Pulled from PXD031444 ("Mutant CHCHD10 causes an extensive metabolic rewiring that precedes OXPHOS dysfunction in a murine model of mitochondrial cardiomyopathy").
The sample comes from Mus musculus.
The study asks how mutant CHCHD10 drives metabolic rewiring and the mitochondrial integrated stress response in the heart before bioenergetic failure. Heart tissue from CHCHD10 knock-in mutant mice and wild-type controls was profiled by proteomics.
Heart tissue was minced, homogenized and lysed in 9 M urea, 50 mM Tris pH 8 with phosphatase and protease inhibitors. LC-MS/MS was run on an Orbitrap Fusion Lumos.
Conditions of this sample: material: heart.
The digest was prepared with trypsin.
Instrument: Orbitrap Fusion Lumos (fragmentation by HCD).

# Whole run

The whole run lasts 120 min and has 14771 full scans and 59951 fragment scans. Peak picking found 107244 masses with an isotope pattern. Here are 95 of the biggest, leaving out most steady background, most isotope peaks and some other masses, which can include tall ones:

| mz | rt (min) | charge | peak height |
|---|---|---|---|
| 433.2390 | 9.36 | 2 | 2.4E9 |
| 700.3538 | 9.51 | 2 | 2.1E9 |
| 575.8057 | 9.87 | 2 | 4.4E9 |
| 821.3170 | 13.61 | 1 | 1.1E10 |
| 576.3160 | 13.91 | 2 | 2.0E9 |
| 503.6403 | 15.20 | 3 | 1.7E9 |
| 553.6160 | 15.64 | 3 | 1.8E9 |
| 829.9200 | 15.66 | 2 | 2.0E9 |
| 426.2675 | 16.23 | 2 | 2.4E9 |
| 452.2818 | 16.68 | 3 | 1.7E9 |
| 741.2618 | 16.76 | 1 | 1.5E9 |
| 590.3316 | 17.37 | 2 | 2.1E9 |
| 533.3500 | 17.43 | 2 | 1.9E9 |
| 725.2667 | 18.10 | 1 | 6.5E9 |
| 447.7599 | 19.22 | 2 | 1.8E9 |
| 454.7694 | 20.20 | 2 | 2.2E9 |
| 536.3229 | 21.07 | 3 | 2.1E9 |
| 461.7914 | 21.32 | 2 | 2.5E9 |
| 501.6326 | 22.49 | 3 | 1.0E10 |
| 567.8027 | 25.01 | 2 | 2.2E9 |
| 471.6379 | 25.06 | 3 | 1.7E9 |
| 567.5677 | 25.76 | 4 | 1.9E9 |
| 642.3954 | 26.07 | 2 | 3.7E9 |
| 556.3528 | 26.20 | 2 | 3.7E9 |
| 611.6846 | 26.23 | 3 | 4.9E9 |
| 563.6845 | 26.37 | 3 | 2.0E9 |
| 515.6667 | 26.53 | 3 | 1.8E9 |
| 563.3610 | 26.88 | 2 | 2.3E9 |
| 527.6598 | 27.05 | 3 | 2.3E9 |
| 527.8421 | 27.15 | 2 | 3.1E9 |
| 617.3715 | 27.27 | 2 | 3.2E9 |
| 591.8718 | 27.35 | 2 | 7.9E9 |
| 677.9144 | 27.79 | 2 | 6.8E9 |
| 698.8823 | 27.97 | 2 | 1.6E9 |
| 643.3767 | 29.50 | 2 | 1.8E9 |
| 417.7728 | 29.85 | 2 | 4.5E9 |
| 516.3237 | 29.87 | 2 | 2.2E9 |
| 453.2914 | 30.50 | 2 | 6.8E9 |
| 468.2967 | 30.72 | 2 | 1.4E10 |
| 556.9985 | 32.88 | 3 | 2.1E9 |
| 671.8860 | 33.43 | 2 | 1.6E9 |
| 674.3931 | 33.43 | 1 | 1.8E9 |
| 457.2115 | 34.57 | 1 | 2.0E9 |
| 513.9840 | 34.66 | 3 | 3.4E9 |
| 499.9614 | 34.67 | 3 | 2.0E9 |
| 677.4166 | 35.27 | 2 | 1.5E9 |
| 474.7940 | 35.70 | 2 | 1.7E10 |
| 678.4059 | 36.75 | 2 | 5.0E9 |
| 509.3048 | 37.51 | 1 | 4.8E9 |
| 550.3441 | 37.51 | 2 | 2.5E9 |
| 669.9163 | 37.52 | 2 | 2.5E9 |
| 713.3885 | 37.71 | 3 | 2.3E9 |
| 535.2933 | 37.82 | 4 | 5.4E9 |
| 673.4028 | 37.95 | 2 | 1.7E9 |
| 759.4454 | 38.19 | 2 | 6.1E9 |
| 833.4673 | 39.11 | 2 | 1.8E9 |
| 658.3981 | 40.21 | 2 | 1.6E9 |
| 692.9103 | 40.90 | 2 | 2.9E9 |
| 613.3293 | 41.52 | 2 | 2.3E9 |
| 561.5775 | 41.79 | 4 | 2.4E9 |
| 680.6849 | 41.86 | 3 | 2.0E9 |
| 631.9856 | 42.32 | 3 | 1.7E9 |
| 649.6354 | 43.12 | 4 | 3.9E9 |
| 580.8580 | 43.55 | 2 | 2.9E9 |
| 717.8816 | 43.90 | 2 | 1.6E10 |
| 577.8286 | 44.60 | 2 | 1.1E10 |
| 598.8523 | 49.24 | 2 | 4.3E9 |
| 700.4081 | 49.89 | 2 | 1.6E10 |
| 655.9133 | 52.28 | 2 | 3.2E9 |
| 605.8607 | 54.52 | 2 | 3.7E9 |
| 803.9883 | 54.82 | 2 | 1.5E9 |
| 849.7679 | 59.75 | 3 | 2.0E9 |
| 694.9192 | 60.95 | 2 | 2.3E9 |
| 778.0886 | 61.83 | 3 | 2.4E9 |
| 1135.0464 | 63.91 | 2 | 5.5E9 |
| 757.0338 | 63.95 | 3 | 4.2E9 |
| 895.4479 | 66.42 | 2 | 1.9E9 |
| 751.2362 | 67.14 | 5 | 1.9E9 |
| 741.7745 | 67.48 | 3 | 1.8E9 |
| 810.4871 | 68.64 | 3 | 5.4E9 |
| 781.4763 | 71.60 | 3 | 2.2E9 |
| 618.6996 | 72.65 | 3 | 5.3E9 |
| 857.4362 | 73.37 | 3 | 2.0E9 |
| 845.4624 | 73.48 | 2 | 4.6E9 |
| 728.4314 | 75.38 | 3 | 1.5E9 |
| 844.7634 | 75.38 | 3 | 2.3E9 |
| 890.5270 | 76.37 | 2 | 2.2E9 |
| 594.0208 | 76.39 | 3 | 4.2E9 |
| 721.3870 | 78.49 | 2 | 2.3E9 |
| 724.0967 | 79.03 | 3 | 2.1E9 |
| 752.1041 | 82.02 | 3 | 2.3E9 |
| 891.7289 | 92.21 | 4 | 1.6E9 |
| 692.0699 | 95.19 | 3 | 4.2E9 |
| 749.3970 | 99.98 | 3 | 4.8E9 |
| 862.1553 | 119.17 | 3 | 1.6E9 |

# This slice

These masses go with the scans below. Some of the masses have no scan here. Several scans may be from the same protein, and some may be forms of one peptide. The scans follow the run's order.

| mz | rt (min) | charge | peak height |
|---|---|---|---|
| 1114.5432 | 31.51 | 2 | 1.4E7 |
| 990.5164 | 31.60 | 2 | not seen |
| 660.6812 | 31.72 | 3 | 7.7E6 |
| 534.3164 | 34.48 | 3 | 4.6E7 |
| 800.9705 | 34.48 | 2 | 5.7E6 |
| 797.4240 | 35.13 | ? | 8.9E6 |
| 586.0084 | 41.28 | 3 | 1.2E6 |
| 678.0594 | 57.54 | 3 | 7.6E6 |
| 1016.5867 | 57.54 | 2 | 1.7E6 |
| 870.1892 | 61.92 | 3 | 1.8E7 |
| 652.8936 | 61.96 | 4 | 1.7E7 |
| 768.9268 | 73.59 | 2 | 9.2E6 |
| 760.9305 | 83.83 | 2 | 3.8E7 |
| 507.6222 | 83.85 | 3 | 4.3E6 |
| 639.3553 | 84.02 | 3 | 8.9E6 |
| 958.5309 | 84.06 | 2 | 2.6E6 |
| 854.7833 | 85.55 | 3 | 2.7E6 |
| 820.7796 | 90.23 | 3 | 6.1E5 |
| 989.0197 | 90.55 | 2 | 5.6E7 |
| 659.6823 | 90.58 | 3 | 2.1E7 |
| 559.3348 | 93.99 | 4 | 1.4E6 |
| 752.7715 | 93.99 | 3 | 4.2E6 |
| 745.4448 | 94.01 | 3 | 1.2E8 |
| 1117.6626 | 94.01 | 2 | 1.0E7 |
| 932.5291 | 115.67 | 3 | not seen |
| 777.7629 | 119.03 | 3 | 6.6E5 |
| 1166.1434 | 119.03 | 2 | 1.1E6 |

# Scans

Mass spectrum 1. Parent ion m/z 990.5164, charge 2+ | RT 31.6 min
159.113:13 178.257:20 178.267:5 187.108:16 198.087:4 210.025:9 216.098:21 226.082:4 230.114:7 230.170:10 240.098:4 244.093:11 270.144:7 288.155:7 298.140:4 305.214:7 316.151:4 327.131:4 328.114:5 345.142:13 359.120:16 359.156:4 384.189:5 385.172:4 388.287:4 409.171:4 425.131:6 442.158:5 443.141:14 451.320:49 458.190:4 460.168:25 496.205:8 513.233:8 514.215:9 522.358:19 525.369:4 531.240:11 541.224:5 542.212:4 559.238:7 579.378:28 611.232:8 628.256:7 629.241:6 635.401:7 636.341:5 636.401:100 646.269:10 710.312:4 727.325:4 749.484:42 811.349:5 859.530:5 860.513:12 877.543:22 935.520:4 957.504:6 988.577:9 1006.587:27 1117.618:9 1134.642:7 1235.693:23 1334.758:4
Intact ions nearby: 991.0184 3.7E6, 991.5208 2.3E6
Hits: {"SVTNEDVTQEQLGGAK[TMTpro]": "99%"}
From: Propionyl-CoA carboxylase beta chain, mitochondrial (Pccb, Q99MN9)
Identified fragments: y4 636.401, y1 451.320, y5 749.484, y3 579.378, y7 1006.587, TNED internal 460.168, y9 1235.693, y6 877.543, TN internal 216.098, y2 522.358, NED internal 359.120, b2 187.108, TNE internal 345.142, a2 159.113, y6-NH3 860.513, NE internal 244.093, b5 531.240, b6 646.269, b5-NH3 514.215, y7-H2O 988.577, y8-NH3 1117.618, b5-H2O 513.233, y8 1134.642, b3 288.155, TQ internal 230.114, b3-H2O 270.144, whole tag 305.214, b6-H2O 628.256, b6-NH3 629.241, b4-H2O 384.189, TQE internal 359.156, DVT internal 316.151, NEDV internal 458.190, b7-H2O 727.325, y10 1334.758, NE-H2O internal 226.082, b4-NH3 385.172, DVT-H2O internal 298.140, TN-H2O internal 198.087, TNE-H2O internal 327.131

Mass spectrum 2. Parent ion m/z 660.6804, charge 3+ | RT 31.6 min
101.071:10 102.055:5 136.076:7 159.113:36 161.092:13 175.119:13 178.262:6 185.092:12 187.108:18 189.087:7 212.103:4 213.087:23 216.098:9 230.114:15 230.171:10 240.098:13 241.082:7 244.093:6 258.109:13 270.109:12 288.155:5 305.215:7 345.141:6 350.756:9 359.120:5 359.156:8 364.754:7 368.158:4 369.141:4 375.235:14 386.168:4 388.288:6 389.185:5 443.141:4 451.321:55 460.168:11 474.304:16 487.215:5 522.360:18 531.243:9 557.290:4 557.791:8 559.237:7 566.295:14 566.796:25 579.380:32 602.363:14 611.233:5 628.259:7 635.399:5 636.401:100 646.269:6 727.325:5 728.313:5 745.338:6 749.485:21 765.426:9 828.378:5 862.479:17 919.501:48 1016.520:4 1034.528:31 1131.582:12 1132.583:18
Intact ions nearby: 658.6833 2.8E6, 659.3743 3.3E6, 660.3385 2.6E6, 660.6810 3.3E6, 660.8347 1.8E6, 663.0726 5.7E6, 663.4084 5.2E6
Same neutral mass as scan 1, in a different charge state and at about the same time. The peaks in common include scan 1's b3, b5, b6, y1, y2, y3, y4 and y5.
Hits: {"SVTNEDVTQEQLGGAK[TMTpro]": "99%"}
From: Propionyl-CoA carboxylase beta chain, mitochondrial (Pccb, Q99MN9)
Identified fragments: y4 636.401, y1 451.321, a2 159.113, y3 579.380, y5 749.485, b2 187.108, y2 522.360, TNED internal 460.168, imm(Q) 101.071, b5 531.243, TQE internal 359.156, b6-H2O 628.259, whole tag 305.215, TNE internal 345.141, b7 745.338, b6 646.269, imm(E) 102.055, b7-H2O 727.325, NED internal 359.120, b7-NH3 728.313, b3 288.155, b8-H2O 828.378, TQEQ internal 487.215, QEQ internal 386.168, QEQ-H2O internal 368.158

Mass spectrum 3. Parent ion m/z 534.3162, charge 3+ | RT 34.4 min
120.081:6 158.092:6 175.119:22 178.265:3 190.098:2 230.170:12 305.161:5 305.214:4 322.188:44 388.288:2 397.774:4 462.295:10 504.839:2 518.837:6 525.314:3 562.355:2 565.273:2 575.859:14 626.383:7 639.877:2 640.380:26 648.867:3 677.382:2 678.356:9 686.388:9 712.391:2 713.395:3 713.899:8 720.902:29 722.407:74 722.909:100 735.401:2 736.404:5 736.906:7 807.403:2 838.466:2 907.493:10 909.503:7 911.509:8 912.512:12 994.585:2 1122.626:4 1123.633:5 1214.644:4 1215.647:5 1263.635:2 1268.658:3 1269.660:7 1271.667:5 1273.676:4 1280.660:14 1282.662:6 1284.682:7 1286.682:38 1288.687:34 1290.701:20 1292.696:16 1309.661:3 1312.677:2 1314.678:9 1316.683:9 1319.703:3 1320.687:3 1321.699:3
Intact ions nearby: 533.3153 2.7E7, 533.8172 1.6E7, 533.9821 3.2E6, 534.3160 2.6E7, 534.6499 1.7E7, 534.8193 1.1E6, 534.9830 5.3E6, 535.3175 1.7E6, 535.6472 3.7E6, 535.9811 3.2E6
Hits: {"[TMTpro]-GK[TMTpro]ELNEFR": "99%"}
From: Prefoldin subunit 2 (Pfdn2, O70591)
Identified fragments: y2 322.188, b6++ 640.380, y1 175.119, b5++ 575.859, b3++ 462.295, y5 678.356, b4++ 518.837, y1-NH3 158.092, imm(F) 120.081, y2-NH3 305.161, whole tag 305.214, b2++ 397.774, y6 807.403, y4 565.273

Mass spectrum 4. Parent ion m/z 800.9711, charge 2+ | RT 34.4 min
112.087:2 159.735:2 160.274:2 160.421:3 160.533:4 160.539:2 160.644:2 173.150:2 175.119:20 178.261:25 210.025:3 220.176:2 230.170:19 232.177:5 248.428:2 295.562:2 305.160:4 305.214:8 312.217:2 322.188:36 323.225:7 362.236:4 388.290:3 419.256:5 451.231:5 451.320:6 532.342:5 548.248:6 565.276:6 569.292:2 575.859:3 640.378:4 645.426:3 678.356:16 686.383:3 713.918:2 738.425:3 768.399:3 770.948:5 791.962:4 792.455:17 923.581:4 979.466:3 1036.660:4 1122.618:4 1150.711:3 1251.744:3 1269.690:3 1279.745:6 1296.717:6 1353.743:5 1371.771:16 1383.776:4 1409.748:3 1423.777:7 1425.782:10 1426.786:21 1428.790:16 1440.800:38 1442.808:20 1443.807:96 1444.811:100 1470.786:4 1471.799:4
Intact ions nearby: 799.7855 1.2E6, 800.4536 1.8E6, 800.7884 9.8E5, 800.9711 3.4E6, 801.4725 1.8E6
The same neutral mass as scan 3, in a different charge state and at about the same time. Recurring here: scan 3's b5++, b6++, y1, y2, y4 and y5.
Hits: {"[TMTpro]-GK[TMTpro]ELNEFR": "99%"}
From: Prefoldin subunit 2 (Pfdn2, O70591)
Identified fragments: y2 322.188, y1 175.119, prec-NH3++ 792.455, y5 678.356, whole tag 305.214, y4-NH3 548.248, b6 1279.745, y4 565.276, y3 451.231, b6++ 640.378, b3 923.581, b4 1036.660, b1 362.236, prec-H2O++ 791.962, y2-NH3 305.160, b5 1150.711, b5++ 575.859, imm(R-NH3) 112.087, b7++ 713.918

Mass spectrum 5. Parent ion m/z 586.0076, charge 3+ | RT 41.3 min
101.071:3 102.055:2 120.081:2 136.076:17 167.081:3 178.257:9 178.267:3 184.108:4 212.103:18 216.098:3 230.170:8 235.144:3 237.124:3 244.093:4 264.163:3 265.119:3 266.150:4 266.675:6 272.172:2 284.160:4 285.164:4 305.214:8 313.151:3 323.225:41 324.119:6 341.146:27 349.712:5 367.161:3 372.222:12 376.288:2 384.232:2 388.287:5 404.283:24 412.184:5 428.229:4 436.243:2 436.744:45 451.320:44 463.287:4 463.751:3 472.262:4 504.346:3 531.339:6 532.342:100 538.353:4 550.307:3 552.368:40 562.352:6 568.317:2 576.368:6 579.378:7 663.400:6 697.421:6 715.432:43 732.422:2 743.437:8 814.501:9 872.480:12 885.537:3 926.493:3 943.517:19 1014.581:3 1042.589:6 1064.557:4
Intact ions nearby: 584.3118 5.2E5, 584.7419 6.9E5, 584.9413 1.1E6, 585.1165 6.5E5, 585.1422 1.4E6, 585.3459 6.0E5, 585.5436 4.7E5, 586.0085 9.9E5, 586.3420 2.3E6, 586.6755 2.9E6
Hits: {"[TMTpro]-ASLSSQADLQK[TMTpro]": "90%"}
From: Protein cordon-bleu (Cobl, Q5NBX1)
Identified fragments: y1 451.320, whole tag 305.214, y2 579.378, y2-NH3 562.352, b3 576.368, b4 663.400, b2 463.287, b8 1064.557, imm(Q) 101.071, b5-H2O 732.422
Probable co-eluting peptide: [TMTpro]-VQPNEAVYTK[TMTpro] (3+), giving b2 532.342, y2 552.368, y3 715.432, b4 743.437, y4 814.501, b5 872.480, y5 885.537, b6 943.517, y6 1014.581, b7 1042.589

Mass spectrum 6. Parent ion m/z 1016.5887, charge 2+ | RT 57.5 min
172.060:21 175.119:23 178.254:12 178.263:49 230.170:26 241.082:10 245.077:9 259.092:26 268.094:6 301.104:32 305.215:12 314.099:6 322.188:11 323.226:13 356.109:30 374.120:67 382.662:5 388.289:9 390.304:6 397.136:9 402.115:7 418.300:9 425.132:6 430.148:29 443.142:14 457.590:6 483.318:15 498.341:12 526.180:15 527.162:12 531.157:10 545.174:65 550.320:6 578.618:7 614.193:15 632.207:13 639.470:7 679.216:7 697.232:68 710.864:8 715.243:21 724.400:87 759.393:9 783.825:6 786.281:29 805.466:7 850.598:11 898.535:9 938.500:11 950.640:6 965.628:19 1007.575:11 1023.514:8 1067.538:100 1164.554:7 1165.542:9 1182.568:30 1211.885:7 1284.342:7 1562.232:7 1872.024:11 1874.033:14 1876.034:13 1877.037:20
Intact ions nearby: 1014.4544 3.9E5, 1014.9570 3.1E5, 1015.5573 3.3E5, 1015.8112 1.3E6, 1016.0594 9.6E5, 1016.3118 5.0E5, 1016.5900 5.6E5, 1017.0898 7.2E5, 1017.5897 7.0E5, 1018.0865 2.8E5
Hits: {"[TMTpro]-IK[TMTpro]N[Deamidated]EVDSTLTFR": "99%"}
From: Succinate dehydrogenase [ubiquinone] iron-sulfur subunit, mitochondrial (Sdhb, Q9CQA3)
Identified fragments: y9 1067.538, y6 724.400, y10 1182.568, y1 175.119, b3 965.628, whole tag 305.215, y2 322.188, y8 938.500, prec-H2O++ 1007.575, b2 850.598, b1 418.300, y10-NH3 1165.542, y10-H2O 1164.554, b9++ 805.466, a1 390.304

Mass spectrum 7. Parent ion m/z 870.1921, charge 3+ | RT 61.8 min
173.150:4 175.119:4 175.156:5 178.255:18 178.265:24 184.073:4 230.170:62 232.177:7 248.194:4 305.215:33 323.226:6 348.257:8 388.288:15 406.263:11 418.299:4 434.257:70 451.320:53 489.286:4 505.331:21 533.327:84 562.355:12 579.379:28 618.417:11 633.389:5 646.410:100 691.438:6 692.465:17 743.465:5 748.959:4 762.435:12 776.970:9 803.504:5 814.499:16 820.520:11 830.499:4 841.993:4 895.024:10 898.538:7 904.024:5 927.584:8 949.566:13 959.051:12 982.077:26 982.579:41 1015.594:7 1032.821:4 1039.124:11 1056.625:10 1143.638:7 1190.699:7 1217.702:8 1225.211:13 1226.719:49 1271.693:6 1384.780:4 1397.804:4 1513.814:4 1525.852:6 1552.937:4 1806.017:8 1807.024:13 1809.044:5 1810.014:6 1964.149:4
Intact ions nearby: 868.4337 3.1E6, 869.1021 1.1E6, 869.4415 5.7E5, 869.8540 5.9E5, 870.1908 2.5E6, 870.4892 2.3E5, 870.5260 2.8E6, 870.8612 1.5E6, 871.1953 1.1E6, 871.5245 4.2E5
Hits: {"[TMTpro]-EVLPALEGNK[TMTpro]EQIQK[TMTpro]": "99%"}
From: Prefoldin subunit 2 (Pfdn2, O70591)
Identified fragments: b3 646.410, b2 533.327, b1 434.257, y1 451.320, y12++ isotope 982.579, whole tag 305.215, y2 579.379, y12++ 982.077, a2 505.331, y3 692.465, b5 814.499, y5 949.566, b12++ 959.051, y2-NH3 562.355, a1 406.263, y4 820.520, a3 618.417, b11++ 895.024, b7 1056.625, y8++ 776.970, b6 927.584, b13++ 1015.594, y6++ 691.438, b4 743.465, b10++ 830.499, y8 1552.937

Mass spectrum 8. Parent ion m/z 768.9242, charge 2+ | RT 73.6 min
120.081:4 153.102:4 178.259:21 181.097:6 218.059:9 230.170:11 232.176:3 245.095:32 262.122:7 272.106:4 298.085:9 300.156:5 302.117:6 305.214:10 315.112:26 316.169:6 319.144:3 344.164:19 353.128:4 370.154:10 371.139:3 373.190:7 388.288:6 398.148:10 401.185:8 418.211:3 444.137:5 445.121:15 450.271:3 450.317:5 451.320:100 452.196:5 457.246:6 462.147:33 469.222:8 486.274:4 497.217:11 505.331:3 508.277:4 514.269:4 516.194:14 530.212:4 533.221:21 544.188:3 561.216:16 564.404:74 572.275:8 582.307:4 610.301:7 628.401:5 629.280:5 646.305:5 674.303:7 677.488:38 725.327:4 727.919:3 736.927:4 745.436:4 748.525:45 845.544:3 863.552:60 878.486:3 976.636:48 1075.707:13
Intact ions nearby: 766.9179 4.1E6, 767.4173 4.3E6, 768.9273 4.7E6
Hits: {"C[Carbamidomethyl]GPM[Oxidation]VLDALIK[TMTpro]": "99%"}
From: Succinate dehydrogenase [ubiquinone] iron-sulfur subunit, mitochondrial (Sdhb, Q9CQA3)
Identified fragments: y1 451.320, y2 564.404, y5 863.552, y6 976.636, y4 748.525, y3 677.488, b4 462.147, PM[Oxidation] internal 245.095, b3 315.112, a5 533.221, PM[Oxidation]V internal 344.164, b5 561.216, y7 1075.707, b5-CH4SO 497.217, b4-CH4SO 398.148, whole tag 305.214, b2 218.059, GPM[Oxidation]V internal 401.185, PM[Oxidation]VLD internal 572.275, b6 674.303, b6-CH4SO 610.301, GPM[Oxidation] internal 302.117, PM[Oxidation]VL internal 457.246, b4-H2O 444.137, LDA internal 300.156, a6 646.305, prec-CH4SO++ 736.927, b7-CH4SO 725.327, y5-H2O 845.544

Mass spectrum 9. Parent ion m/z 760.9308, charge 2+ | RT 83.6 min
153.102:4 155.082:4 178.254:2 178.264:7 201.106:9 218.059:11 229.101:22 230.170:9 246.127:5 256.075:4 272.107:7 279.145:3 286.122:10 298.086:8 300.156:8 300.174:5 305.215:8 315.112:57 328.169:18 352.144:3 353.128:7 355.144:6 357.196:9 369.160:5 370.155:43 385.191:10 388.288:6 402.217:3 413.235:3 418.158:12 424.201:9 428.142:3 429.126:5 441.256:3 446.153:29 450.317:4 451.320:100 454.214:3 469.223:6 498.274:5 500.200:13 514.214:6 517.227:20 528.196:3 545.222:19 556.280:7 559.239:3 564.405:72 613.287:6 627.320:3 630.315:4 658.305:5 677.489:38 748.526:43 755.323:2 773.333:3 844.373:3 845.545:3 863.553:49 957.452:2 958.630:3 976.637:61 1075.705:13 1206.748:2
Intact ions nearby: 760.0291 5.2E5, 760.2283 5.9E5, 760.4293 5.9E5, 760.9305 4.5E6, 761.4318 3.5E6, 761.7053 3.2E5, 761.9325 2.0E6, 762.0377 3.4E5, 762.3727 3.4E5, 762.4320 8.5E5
Relative to scan 8, this peptide measures about 15.99 Da lighter. The peaks in common include scan 8's b3, y1, y2, y3, y4, y5, y6 and y7. Moved by the same mass: that scan's b4 to 446.153, b5 to 545.222, b6 to 658.305.
Hits: {"C[Carbamidomethyl]GPMVLDALIK[TMTpro]": "99%"}
From: Succinate dehydrogenase [ubiquinone] iron-sulfur subunit, mitochondrial (Sdhb, Q9CQA3)
Identified fragments: y1 451.320, y2 564.405, y6 976.637, b3 315.112, y5 863.553, y4 748.526, y3 677.489, b4 446.153, PM internal 229.101, a5 517.227, b5 545.222, PMV internal 328.169, y7 1075.705, a4 418.158, b2 218.059, GPM internal 286.122, GPMV internal 385.191, PM-CO internal 201.106, whole tag 305.215, LDA internal 300.156, PMVLD internal 556.280, b6 658.305, a6 630.315, GP internal 155.082, b4-H2O 428.142, b8 844.373, PMVL internal 441.256, y6-H2O 958.630, b7 773.333, PMVLDA internal 627.320, y5-H2O 845.545, b7-H2O 755.323, y8 1206.748, b9 957.452

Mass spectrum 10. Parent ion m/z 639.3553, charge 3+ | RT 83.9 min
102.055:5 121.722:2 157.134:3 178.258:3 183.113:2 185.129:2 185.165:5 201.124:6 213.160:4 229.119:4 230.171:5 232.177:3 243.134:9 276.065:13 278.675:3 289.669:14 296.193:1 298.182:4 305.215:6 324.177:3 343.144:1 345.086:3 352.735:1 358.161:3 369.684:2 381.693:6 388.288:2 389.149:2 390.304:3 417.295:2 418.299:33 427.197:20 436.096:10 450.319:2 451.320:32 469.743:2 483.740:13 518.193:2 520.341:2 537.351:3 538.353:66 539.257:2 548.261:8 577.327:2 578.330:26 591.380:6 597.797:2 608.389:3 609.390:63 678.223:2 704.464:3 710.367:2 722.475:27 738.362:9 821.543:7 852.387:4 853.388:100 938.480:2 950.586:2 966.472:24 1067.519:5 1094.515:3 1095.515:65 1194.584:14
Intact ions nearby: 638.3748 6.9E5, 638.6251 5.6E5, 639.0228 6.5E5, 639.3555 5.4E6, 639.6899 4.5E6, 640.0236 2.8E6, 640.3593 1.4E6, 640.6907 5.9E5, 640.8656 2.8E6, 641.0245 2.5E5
Hits: {"[TMTpro]-IC[Carbamidomethyl]C[Carbamidomethyl]DLEVLASK[TMTpro]": "99%"}
From: Propionyl-CoA carboxylase beta chain, mitochondrial (Pccb, Q99MN9)
Identified fragments: b4 853.388, y2 538.353, b6 1095.515, y3 609.390, b1 418.299, y1 451.320, y4 722.475, b2 578.330, b5 966.472, b7 1194.584, C[Carbamidomethyl]D internal 276.065, C[Carbamidomethyl]C[Carbamidomethyl]D internal 436.096, b3 738.362, LE internal 243.134, y5 821.543, y3-H2O 591.380, DL-CO internal 201.124, whole tag 305.215, a6 1067.519, VL-CO internal 185.165, imm(E) 102.055, DL internal 229.119, VL internal 213.160, LA-CO internal 157.134, DLE internal 358.161, a1 390.304, y4-H2O 704.464, LA internal 185.129, y6 950.586, y2-H2O 520.341, C[Carbamidomethyl]DL internal 389.149, a5 938.480, C[Carbamidomethyl]DLE internal 518.193, a3 710.367, y3-H2O++ 296.193, y4-H2O++ 352.735

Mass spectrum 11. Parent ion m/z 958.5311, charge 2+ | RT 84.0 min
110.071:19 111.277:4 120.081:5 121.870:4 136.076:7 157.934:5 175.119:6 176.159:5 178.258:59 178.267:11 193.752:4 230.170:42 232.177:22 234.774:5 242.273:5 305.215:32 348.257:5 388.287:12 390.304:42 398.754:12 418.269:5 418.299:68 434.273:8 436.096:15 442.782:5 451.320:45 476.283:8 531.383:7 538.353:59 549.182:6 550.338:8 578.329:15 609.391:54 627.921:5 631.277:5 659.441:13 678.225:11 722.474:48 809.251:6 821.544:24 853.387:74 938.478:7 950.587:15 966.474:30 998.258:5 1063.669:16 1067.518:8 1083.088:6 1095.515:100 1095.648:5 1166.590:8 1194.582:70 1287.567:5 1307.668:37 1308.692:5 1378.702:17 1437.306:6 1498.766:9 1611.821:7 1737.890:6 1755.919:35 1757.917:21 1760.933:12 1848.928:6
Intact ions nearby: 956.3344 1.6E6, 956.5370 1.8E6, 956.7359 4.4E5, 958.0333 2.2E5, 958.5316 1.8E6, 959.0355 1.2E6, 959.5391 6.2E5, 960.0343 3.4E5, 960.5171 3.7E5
Same neutral mass as scan 10, at another charge and at about the same time. Recurring here: that scan's b6, b7, y1, y2, y3, y4, y5 and y6.
Hits: {"[TMTpro]-IC[Carbamidomethyl]C[Carbamidomethyl]DLEVLASK[TMTpro]": "99%"}
From: Propionyl-CoA carboxylase beta chain, mitochondrial (Pccb, Q99MN9)
Identified fragments: b6 1095.515, b4 853.387, b7 1194.582, b1 418.299, y2 538.353, y3 609.391, y4 722.474, y1 451.320, a1 390.304, b8 1307.668, whole tag 305.215, b5 966.474, y5 821.544, b9 1378.702, y7 1063.669, y6 950.587, C[Carbamidomethyl]C[Carbamidomethyl]D internal 436.096, b2 578.329, y10 1498.766, a7 1166.590, a6 1067.518, a2 550.338, a5 938.478, C[Carbamidomethyl]C[Carbamidomethyl]DL internal 549.182

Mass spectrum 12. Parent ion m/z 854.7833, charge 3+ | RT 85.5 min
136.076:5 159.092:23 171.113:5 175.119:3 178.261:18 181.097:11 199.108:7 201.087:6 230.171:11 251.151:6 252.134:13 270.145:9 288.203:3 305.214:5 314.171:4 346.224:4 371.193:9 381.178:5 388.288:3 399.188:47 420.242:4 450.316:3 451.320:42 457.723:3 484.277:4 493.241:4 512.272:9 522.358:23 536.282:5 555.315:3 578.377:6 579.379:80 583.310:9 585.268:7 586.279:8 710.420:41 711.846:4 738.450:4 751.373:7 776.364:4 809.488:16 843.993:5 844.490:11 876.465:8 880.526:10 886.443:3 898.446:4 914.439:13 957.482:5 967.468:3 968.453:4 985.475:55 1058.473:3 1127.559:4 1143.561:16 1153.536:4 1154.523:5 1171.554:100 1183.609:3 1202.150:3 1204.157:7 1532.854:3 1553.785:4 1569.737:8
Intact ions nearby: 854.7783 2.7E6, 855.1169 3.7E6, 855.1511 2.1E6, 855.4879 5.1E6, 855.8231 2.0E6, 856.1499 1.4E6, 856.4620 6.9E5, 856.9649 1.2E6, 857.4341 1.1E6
Hits: {"HLLGDTNYAWPTAEIAVMGAK[TMTpro]": "99%"}
From: Propionyl-CoA carboxylase beta chain, mitochondrial (Pccb, Q99MN9)
Identified fragments: b10 1171.554, y3 579.379, b9 985.475, PTAE internal 399.188, y1 451.320, y4 710.420, imm(W) 159.092, y2 522.358, y5 809.488, a10 1143.561, PTA-H2O internal 252.134, b8 914.439, PT-H2O internal 181.097, y6 880.526, PTA internal 270.145, PTAEIA internal 583.310, PTAEI internal 512.272, b14 1569.737, b10++ 586.279, b7 751.373, PT internal 199.108, b2 251.151, AE internal 201.087, a9 957.482, LG internal 171.113, whole tag 305.214, imm(Y) 136.076, b10-NH3 1154.523, b5 536.282, b14-H2O++ 776.364, b9++ 493.241, AEI internal 314.171, b3-H2O 346.224, b9-NH3 968.453, b10-H2O 1153.536, b13-H2O++ 711.846, a8 886.443, b8++ 457.723, b9-H2O 967.468

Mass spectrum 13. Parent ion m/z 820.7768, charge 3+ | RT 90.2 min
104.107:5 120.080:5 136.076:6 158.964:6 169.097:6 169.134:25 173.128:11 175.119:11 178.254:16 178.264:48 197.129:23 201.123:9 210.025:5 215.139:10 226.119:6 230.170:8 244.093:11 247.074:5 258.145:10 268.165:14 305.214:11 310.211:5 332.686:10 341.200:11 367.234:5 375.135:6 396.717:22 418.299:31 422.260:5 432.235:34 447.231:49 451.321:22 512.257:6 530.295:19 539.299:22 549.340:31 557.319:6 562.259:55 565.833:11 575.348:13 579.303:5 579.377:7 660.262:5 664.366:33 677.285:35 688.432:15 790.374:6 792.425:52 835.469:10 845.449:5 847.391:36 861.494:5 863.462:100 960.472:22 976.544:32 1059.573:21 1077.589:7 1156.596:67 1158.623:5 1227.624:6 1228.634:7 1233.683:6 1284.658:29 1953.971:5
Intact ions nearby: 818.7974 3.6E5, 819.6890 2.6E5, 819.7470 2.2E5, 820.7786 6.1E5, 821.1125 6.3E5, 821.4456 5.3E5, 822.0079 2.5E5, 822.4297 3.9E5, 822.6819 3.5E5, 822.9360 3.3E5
Hits: {"[TMTpro]-IMDQAITVGAPVIGLN[Deamidated]DSGGAR": "99%"}
From: Propionyl-CoA carboxylase beta chain, mitochondrial (Pccb, Q99MN9)
Identified fragments: b5 863.462, y12 1156.596, y6 562.259, b4 792.425, y5 447.231, y9 847.391, y7 677.285, b3 664.366, b6 976.544, b2 549.340, b1 418.299, y14 1284.658, PV-CO internal 169.134, PV internal 197.129, y10 960.472, b7-H2O 1059.573, APV internal 268.165, whole tag 305.214, TV-CO internal 173.128, DQ internal 244.093, y1 175.119, a5 835.469, IT internal 215.139, TVG internal 258.145, TV internal 201.123, y13 isotope 1228.634, b7 1077.589, y13 1227.624, AP internal 169.097, y8 790.374, b9 1233.683, MDQ internal 375.135, GAP internal 226.119, b5-H2O 845.449, PVIG internal 367.234, MD internal 247.074, y7-NH3 660.262, PVI internal 310.211

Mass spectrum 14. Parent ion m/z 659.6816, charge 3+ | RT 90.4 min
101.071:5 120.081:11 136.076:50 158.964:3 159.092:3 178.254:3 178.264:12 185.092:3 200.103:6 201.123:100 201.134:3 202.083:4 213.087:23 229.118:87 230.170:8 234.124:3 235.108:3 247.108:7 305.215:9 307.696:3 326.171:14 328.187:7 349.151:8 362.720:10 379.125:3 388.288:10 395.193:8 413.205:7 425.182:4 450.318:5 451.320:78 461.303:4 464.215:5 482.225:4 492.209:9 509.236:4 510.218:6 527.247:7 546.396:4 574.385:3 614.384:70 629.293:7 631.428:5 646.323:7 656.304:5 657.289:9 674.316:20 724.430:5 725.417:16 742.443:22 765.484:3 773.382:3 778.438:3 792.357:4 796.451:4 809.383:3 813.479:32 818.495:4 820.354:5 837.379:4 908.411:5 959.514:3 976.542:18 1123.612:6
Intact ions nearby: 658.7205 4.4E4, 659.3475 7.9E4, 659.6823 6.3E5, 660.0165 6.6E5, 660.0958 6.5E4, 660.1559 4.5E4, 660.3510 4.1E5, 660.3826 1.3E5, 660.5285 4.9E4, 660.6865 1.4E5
Hits: {"DLVPDLSNFYAQYK[TMTpro]": "99%"}
From: Succinate dehydrogenase [ubiquinone] iron-sulfur subunit, mitochondrial (Sdhb, Q9CQA3)
Identified fragments: a2 201.123, b2 229.118, y1 451.320, y2 614.384, imm(Y) 136.076, y4 813.479, PD internal 213.087, y3 742.443, PDLSNF internal 674.316, y5 976.542, y3-NH3 725.417, PDL internal 326.171, imm(F) 120.081, whole tag 305.215, SNF internal 349.151, PDLSN internal 527.247, PDLS internal 413.205, b3 328.187, AQ internal 200.103, y6 1123.612, imm(Q) 101.071, y3-H2O 724.430, y4-NH3 796.451, SN internal 202.083, NFY internal 425.182, PD-CO internal 185.092, y5-NH3 959.514, y2++ 307.696, YA internal 235.108

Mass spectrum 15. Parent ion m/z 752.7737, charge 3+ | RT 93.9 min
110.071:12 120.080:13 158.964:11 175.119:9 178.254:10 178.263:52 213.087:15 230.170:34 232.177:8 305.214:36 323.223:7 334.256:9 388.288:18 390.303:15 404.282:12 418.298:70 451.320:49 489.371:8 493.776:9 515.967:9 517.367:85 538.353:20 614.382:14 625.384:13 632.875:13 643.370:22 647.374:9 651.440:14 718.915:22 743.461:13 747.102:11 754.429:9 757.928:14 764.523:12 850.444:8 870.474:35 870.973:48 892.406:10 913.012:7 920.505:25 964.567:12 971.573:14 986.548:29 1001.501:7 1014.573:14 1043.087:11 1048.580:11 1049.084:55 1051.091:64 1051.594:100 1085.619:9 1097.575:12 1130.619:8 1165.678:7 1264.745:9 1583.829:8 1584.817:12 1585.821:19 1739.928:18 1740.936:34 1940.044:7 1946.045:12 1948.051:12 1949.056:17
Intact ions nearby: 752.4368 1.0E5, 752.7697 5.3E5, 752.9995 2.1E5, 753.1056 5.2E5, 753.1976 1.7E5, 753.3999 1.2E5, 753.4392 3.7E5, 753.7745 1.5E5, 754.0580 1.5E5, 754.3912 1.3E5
Hits: {"[TMTpro]-LVPELDTVVPLESSK[TMTpro] + a sodium ion in place of a proton (+21.982 Da) (site open)": "90%"}
From: Propionyl-CoA carboxylase beta chain, mitochondrial (Pccb, Q99MN9)
Identified fragments: b2 517.367, b1 418.298, y1 451.320, y13++ isotope 870.973, whole tag 305.214, y13++ 870.474, y13 isotope 1740.936, y6 986.548, y9++ 643.370, y2 538.353, y13 1739.928, a1 390.303, b6 971.573, b4 743.461, y3 625.384, prec-NH3+++ 747.102, y7 1085.619, y6++ 493.776, a2 489.371

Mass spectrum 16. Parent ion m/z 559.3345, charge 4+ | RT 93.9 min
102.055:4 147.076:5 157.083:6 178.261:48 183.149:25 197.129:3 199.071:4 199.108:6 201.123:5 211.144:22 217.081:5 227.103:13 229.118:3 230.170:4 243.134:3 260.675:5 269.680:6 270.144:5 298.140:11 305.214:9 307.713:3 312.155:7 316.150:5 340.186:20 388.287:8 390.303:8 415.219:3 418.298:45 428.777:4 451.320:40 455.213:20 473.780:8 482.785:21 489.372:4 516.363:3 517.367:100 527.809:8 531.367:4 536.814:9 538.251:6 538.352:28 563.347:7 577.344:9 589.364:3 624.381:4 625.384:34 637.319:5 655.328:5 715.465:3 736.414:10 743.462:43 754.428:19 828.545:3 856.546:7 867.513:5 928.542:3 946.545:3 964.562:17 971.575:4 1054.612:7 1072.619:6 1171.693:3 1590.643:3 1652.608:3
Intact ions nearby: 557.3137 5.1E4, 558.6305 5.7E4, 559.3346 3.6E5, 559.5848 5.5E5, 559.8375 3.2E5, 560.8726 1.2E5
Compared with scan 15, the neutral mass is about 21.99 Da lighter. Shared peaks include that scan's b1, b2, b4, b6, y1, y2 and y3. Shifted by that mass, divided by the ion's charge: that scan's y6 to 964.562, y6++ to 482.785.
Hits: {"[TMTpro]-LVPELDTVVPLESSK[TMTpro]": "99%"}
From: Propionyl-CoA carboxylase beta chain, mitochondrial (Pccb, Q99MN9)
Identified fragments: b2 517.367, b1 418.298, b4 743.462, y1 451.320, y3 625.384, y2 538.352, PL-CO internal 183.149, PL internal 211.144, y6++ 482.785, PELD internal 455.213, PEL internal 340.186, y4 754.428, y6 964.562, PE internal 227.103, DTV-H2O internal 298.140, y4-H2O 736.414, whole tag 305.214, y6-H2O++ 473.780, a1 390.303, b7-H2O 1054.612, b5 856.546, b7 1072.619, PE-CO internal 199.108, y2++ 269.680, DT internal 217.081, DTV internal 316.150, TV internal 201.123, y5 867.513, y2-H2O++ 260.675, PELDTV internal 655.328, a2 489.372, DT-H2O internal 199.071, imm(E) 102.055, b6 971.575, y6-H2O 946.545, a4 715.465, b8 1171.693, DTVV internal 415.219, LD internal 229.118, VP internal 197.129, EL internal 243.134

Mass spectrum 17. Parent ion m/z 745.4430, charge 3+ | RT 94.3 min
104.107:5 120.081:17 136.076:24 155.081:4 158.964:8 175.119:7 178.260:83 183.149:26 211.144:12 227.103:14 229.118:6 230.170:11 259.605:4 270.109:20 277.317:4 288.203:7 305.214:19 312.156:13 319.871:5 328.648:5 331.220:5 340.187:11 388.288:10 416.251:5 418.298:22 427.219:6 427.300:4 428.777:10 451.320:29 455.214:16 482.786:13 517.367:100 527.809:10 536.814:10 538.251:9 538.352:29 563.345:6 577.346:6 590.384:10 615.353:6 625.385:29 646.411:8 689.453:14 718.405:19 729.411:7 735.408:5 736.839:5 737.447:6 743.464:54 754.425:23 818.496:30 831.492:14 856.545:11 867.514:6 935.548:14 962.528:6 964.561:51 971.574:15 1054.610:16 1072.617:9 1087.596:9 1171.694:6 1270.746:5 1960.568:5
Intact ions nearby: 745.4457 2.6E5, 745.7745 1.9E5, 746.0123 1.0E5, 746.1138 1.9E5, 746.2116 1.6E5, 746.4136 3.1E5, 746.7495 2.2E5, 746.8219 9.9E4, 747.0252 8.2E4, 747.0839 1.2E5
The same neutral mass as scan 16, at another charge and at about the same time. The peaks in common include scan 16's b8, y1, y2, y3, y4, y5, y6 and y6++.
Hits: {"[TMTpro]-LVPELDTVVPLESSK[TMTpro]": "99%"}
From: Propionyl-CoA carboxylase beta chain, mitochondrial (Pccb, Q99MN9)
Identified fragments: b2 517.367, b4 743.464, y6 964.561, y2 538.352, y1 451.320, y3 625.385, PL-CO internal 183.149, y4 754.425, b1 418.298, whole tag 305.214, PELD internal 455.214, b7-H2O 1054.610, b6 971.574, PE internal 227.103, y6++ 482.786, PL internal 211.144, PEL internal 340.187, b5 856.545, b7 1072.617, b8 1171.694, LD internal 229.118, y5 867.514, PLES internal 427.219, b9 1270.746

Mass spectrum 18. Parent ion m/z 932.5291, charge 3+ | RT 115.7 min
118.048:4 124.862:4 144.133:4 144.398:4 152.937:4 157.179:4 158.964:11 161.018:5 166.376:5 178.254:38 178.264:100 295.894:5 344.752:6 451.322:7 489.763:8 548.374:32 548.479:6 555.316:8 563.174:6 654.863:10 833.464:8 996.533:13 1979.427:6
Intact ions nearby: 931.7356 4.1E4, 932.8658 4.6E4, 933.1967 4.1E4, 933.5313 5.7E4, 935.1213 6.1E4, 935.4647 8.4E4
Hits: {"[TMTpro]-QGLETYLQAVILENEELPK[TMTpro]": "60%"}
From: Sorting nexin-24 (Snx24, Q9CRB0), if the peptide is right
Identified fragments: y2 548.374, b6 996.533, b5 833.464, y1 451.322

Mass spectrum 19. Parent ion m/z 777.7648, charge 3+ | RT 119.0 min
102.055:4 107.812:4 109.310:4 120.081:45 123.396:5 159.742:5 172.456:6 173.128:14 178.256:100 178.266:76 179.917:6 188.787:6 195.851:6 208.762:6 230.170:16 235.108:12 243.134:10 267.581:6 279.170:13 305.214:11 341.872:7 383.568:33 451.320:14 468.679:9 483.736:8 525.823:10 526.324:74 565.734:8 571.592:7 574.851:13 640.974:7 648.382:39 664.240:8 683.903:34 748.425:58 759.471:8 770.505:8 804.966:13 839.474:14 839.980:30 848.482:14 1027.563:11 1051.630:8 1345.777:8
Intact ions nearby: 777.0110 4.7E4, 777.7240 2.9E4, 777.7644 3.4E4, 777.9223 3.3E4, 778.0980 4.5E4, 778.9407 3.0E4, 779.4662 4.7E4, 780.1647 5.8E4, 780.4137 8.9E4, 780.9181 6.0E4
Hits: {"[TMTpro]-AAGK[TMTpro]DPFAELSLEDFL": "99%"}
From: Phosphatidylinositol binding clathrin assembly protein (Picalm, A0A1L1SUR7)
Identified fragments: b5++ 526.324, b9++ 748.425, imm(F) 120.081, b7++ 648.382, b8++ 683.903, b11-H2O++ 839.474, b11++ 848.482, b10++ 804.966, y2 279.170, b6++ 574.851, whole tag 305.214, EL internal 243.134, imm(E) 102.055

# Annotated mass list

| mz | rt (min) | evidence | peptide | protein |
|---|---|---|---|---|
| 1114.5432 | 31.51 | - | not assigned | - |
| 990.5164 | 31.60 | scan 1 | SVTNEDVTQEQLGGAK[TMTpro] | Pccb |
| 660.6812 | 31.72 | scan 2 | SVTNEDVTQEQLGGAK[TMTpro] | Pccb |
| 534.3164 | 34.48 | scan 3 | [TMTpro]-GK[TMTpro]ELNEFR | Pfdn2 |
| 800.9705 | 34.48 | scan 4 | [TMTpro]-GK[TMTpro]ELNEFR | Pfdn2 |
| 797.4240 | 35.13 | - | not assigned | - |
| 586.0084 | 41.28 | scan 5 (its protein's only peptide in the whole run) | [TMTpro]-ASLSSQADLQK[TMTpro] | Cobl (rests on one peptide) |
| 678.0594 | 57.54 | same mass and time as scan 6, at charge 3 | [TMTpro]-IK[TMTpro]N[Deamidated]EVDSTLTFR | Sdhb |
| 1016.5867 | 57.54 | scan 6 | [TMTpro]-IK[TMTpro]N[Deamidated]EVDSTLTFR | Sdhb |
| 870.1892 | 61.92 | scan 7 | [TMTpro]-EVLPALEGNK[TMTpro]EQIQK[TMTpro] | Pfdn2 |
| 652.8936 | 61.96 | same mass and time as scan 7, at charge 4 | [TMTpro]-EVLPALEGNK[TMTpro]EQIQK[TMTpro] | Pfdn2 |
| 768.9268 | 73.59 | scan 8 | C[Carbamidomethyl]GPM[Oxidation]VLDALIK[TMTpro] | Sdhb |
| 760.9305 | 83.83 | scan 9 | C[Carbamidomethyl]GPMVLDALIK[TMTpro] | Sdhb |
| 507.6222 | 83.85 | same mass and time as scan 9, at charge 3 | C[Carbamidomethyl]GPMVLDALIK[TMTpro] | Sdhb |
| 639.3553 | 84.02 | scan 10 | [TMTpro]-IC[Carbamidomethyl]C[Carbamidomethyl]DLEVLASK[TMTpro] | Pccb |
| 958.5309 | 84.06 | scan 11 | [TMTpro]-IC[Carbamidomethyl]C[Carbamidomethyl]DLEVLASK[TMTpro] | Pccb |
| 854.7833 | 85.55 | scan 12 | HLLGDTNYAWPTAEIAVMGAK[TMTpro] | Pccb |
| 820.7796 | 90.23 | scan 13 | [TMTpro]-IMDQAITVGAPVIGLN[Deamidated]DSGGAR | Pccb |
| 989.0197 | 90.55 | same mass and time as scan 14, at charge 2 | DLVPDLSNFYAQYK[TMTpro] | Sdhb |
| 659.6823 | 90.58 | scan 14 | DLVPDLSNFYAQYK[TMTpro] | Sdhb |
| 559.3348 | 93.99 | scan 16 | [TMTpro]-LVPELDTVVPLESSK[TMTpro] | Pccb |
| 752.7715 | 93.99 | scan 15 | [TMTpro]-LVPELDTVVPLESSK[TMTpro] plus a sodium ion in place of a proton (+21.982 Da), site not determined | Pccb |
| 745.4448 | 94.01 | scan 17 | [TMTpro]-LVPELDTVVPLESSK[TMTpro] | Pccb |
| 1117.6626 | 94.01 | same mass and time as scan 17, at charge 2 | [TMTpro]-LVPELDTVVPLESSK[TMTpro] | Pccb |
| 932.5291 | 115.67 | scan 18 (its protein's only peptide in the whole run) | [TMTpro]-QGLETYLQAVILENEELPK[TMTpro] (uncertain) | Snx24, if the peptide is right (rests on one peptide) |
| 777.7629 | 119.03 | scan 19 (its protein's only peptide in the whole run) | [TMTpro]-AAGK[TMTpro]DPFAELSLEDFL | Picalm (rests on one peptide) |
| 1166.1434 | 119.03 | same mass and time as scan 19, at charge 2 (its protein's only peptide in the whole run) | [TMTpro]-AAGK[TMTpro]DPFAELSLEDFL | Picalm (rests on one peptide) |

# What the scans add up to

- Scans 1, 2, 10, 11, 12, 13, 15, 16 and 17: 5 peptides of Propionyl-CoA carboxylase beta chain, mitochondrial (Pccb, Q99MN9). These scans cover residues 146-167, 235-250, 300-314, 448-468 and 517-527 of its 541 residues.
- Scans 3, 4 and 7: 2 peptides of Prefoldin subunit 2 (Pfdn2, O70591). These scans cover residues 85-99 and 112-119 of its 154 residues.
- Scans 6, 8, 9 and 14: 3 peptides of Succinate dehydrogenase [ubiquinone] iron-sulfur subunit, mitochondrial (Sdhb, Q9CQA3). These scans cover residues 70-92 and 140-153 of its 282 residues.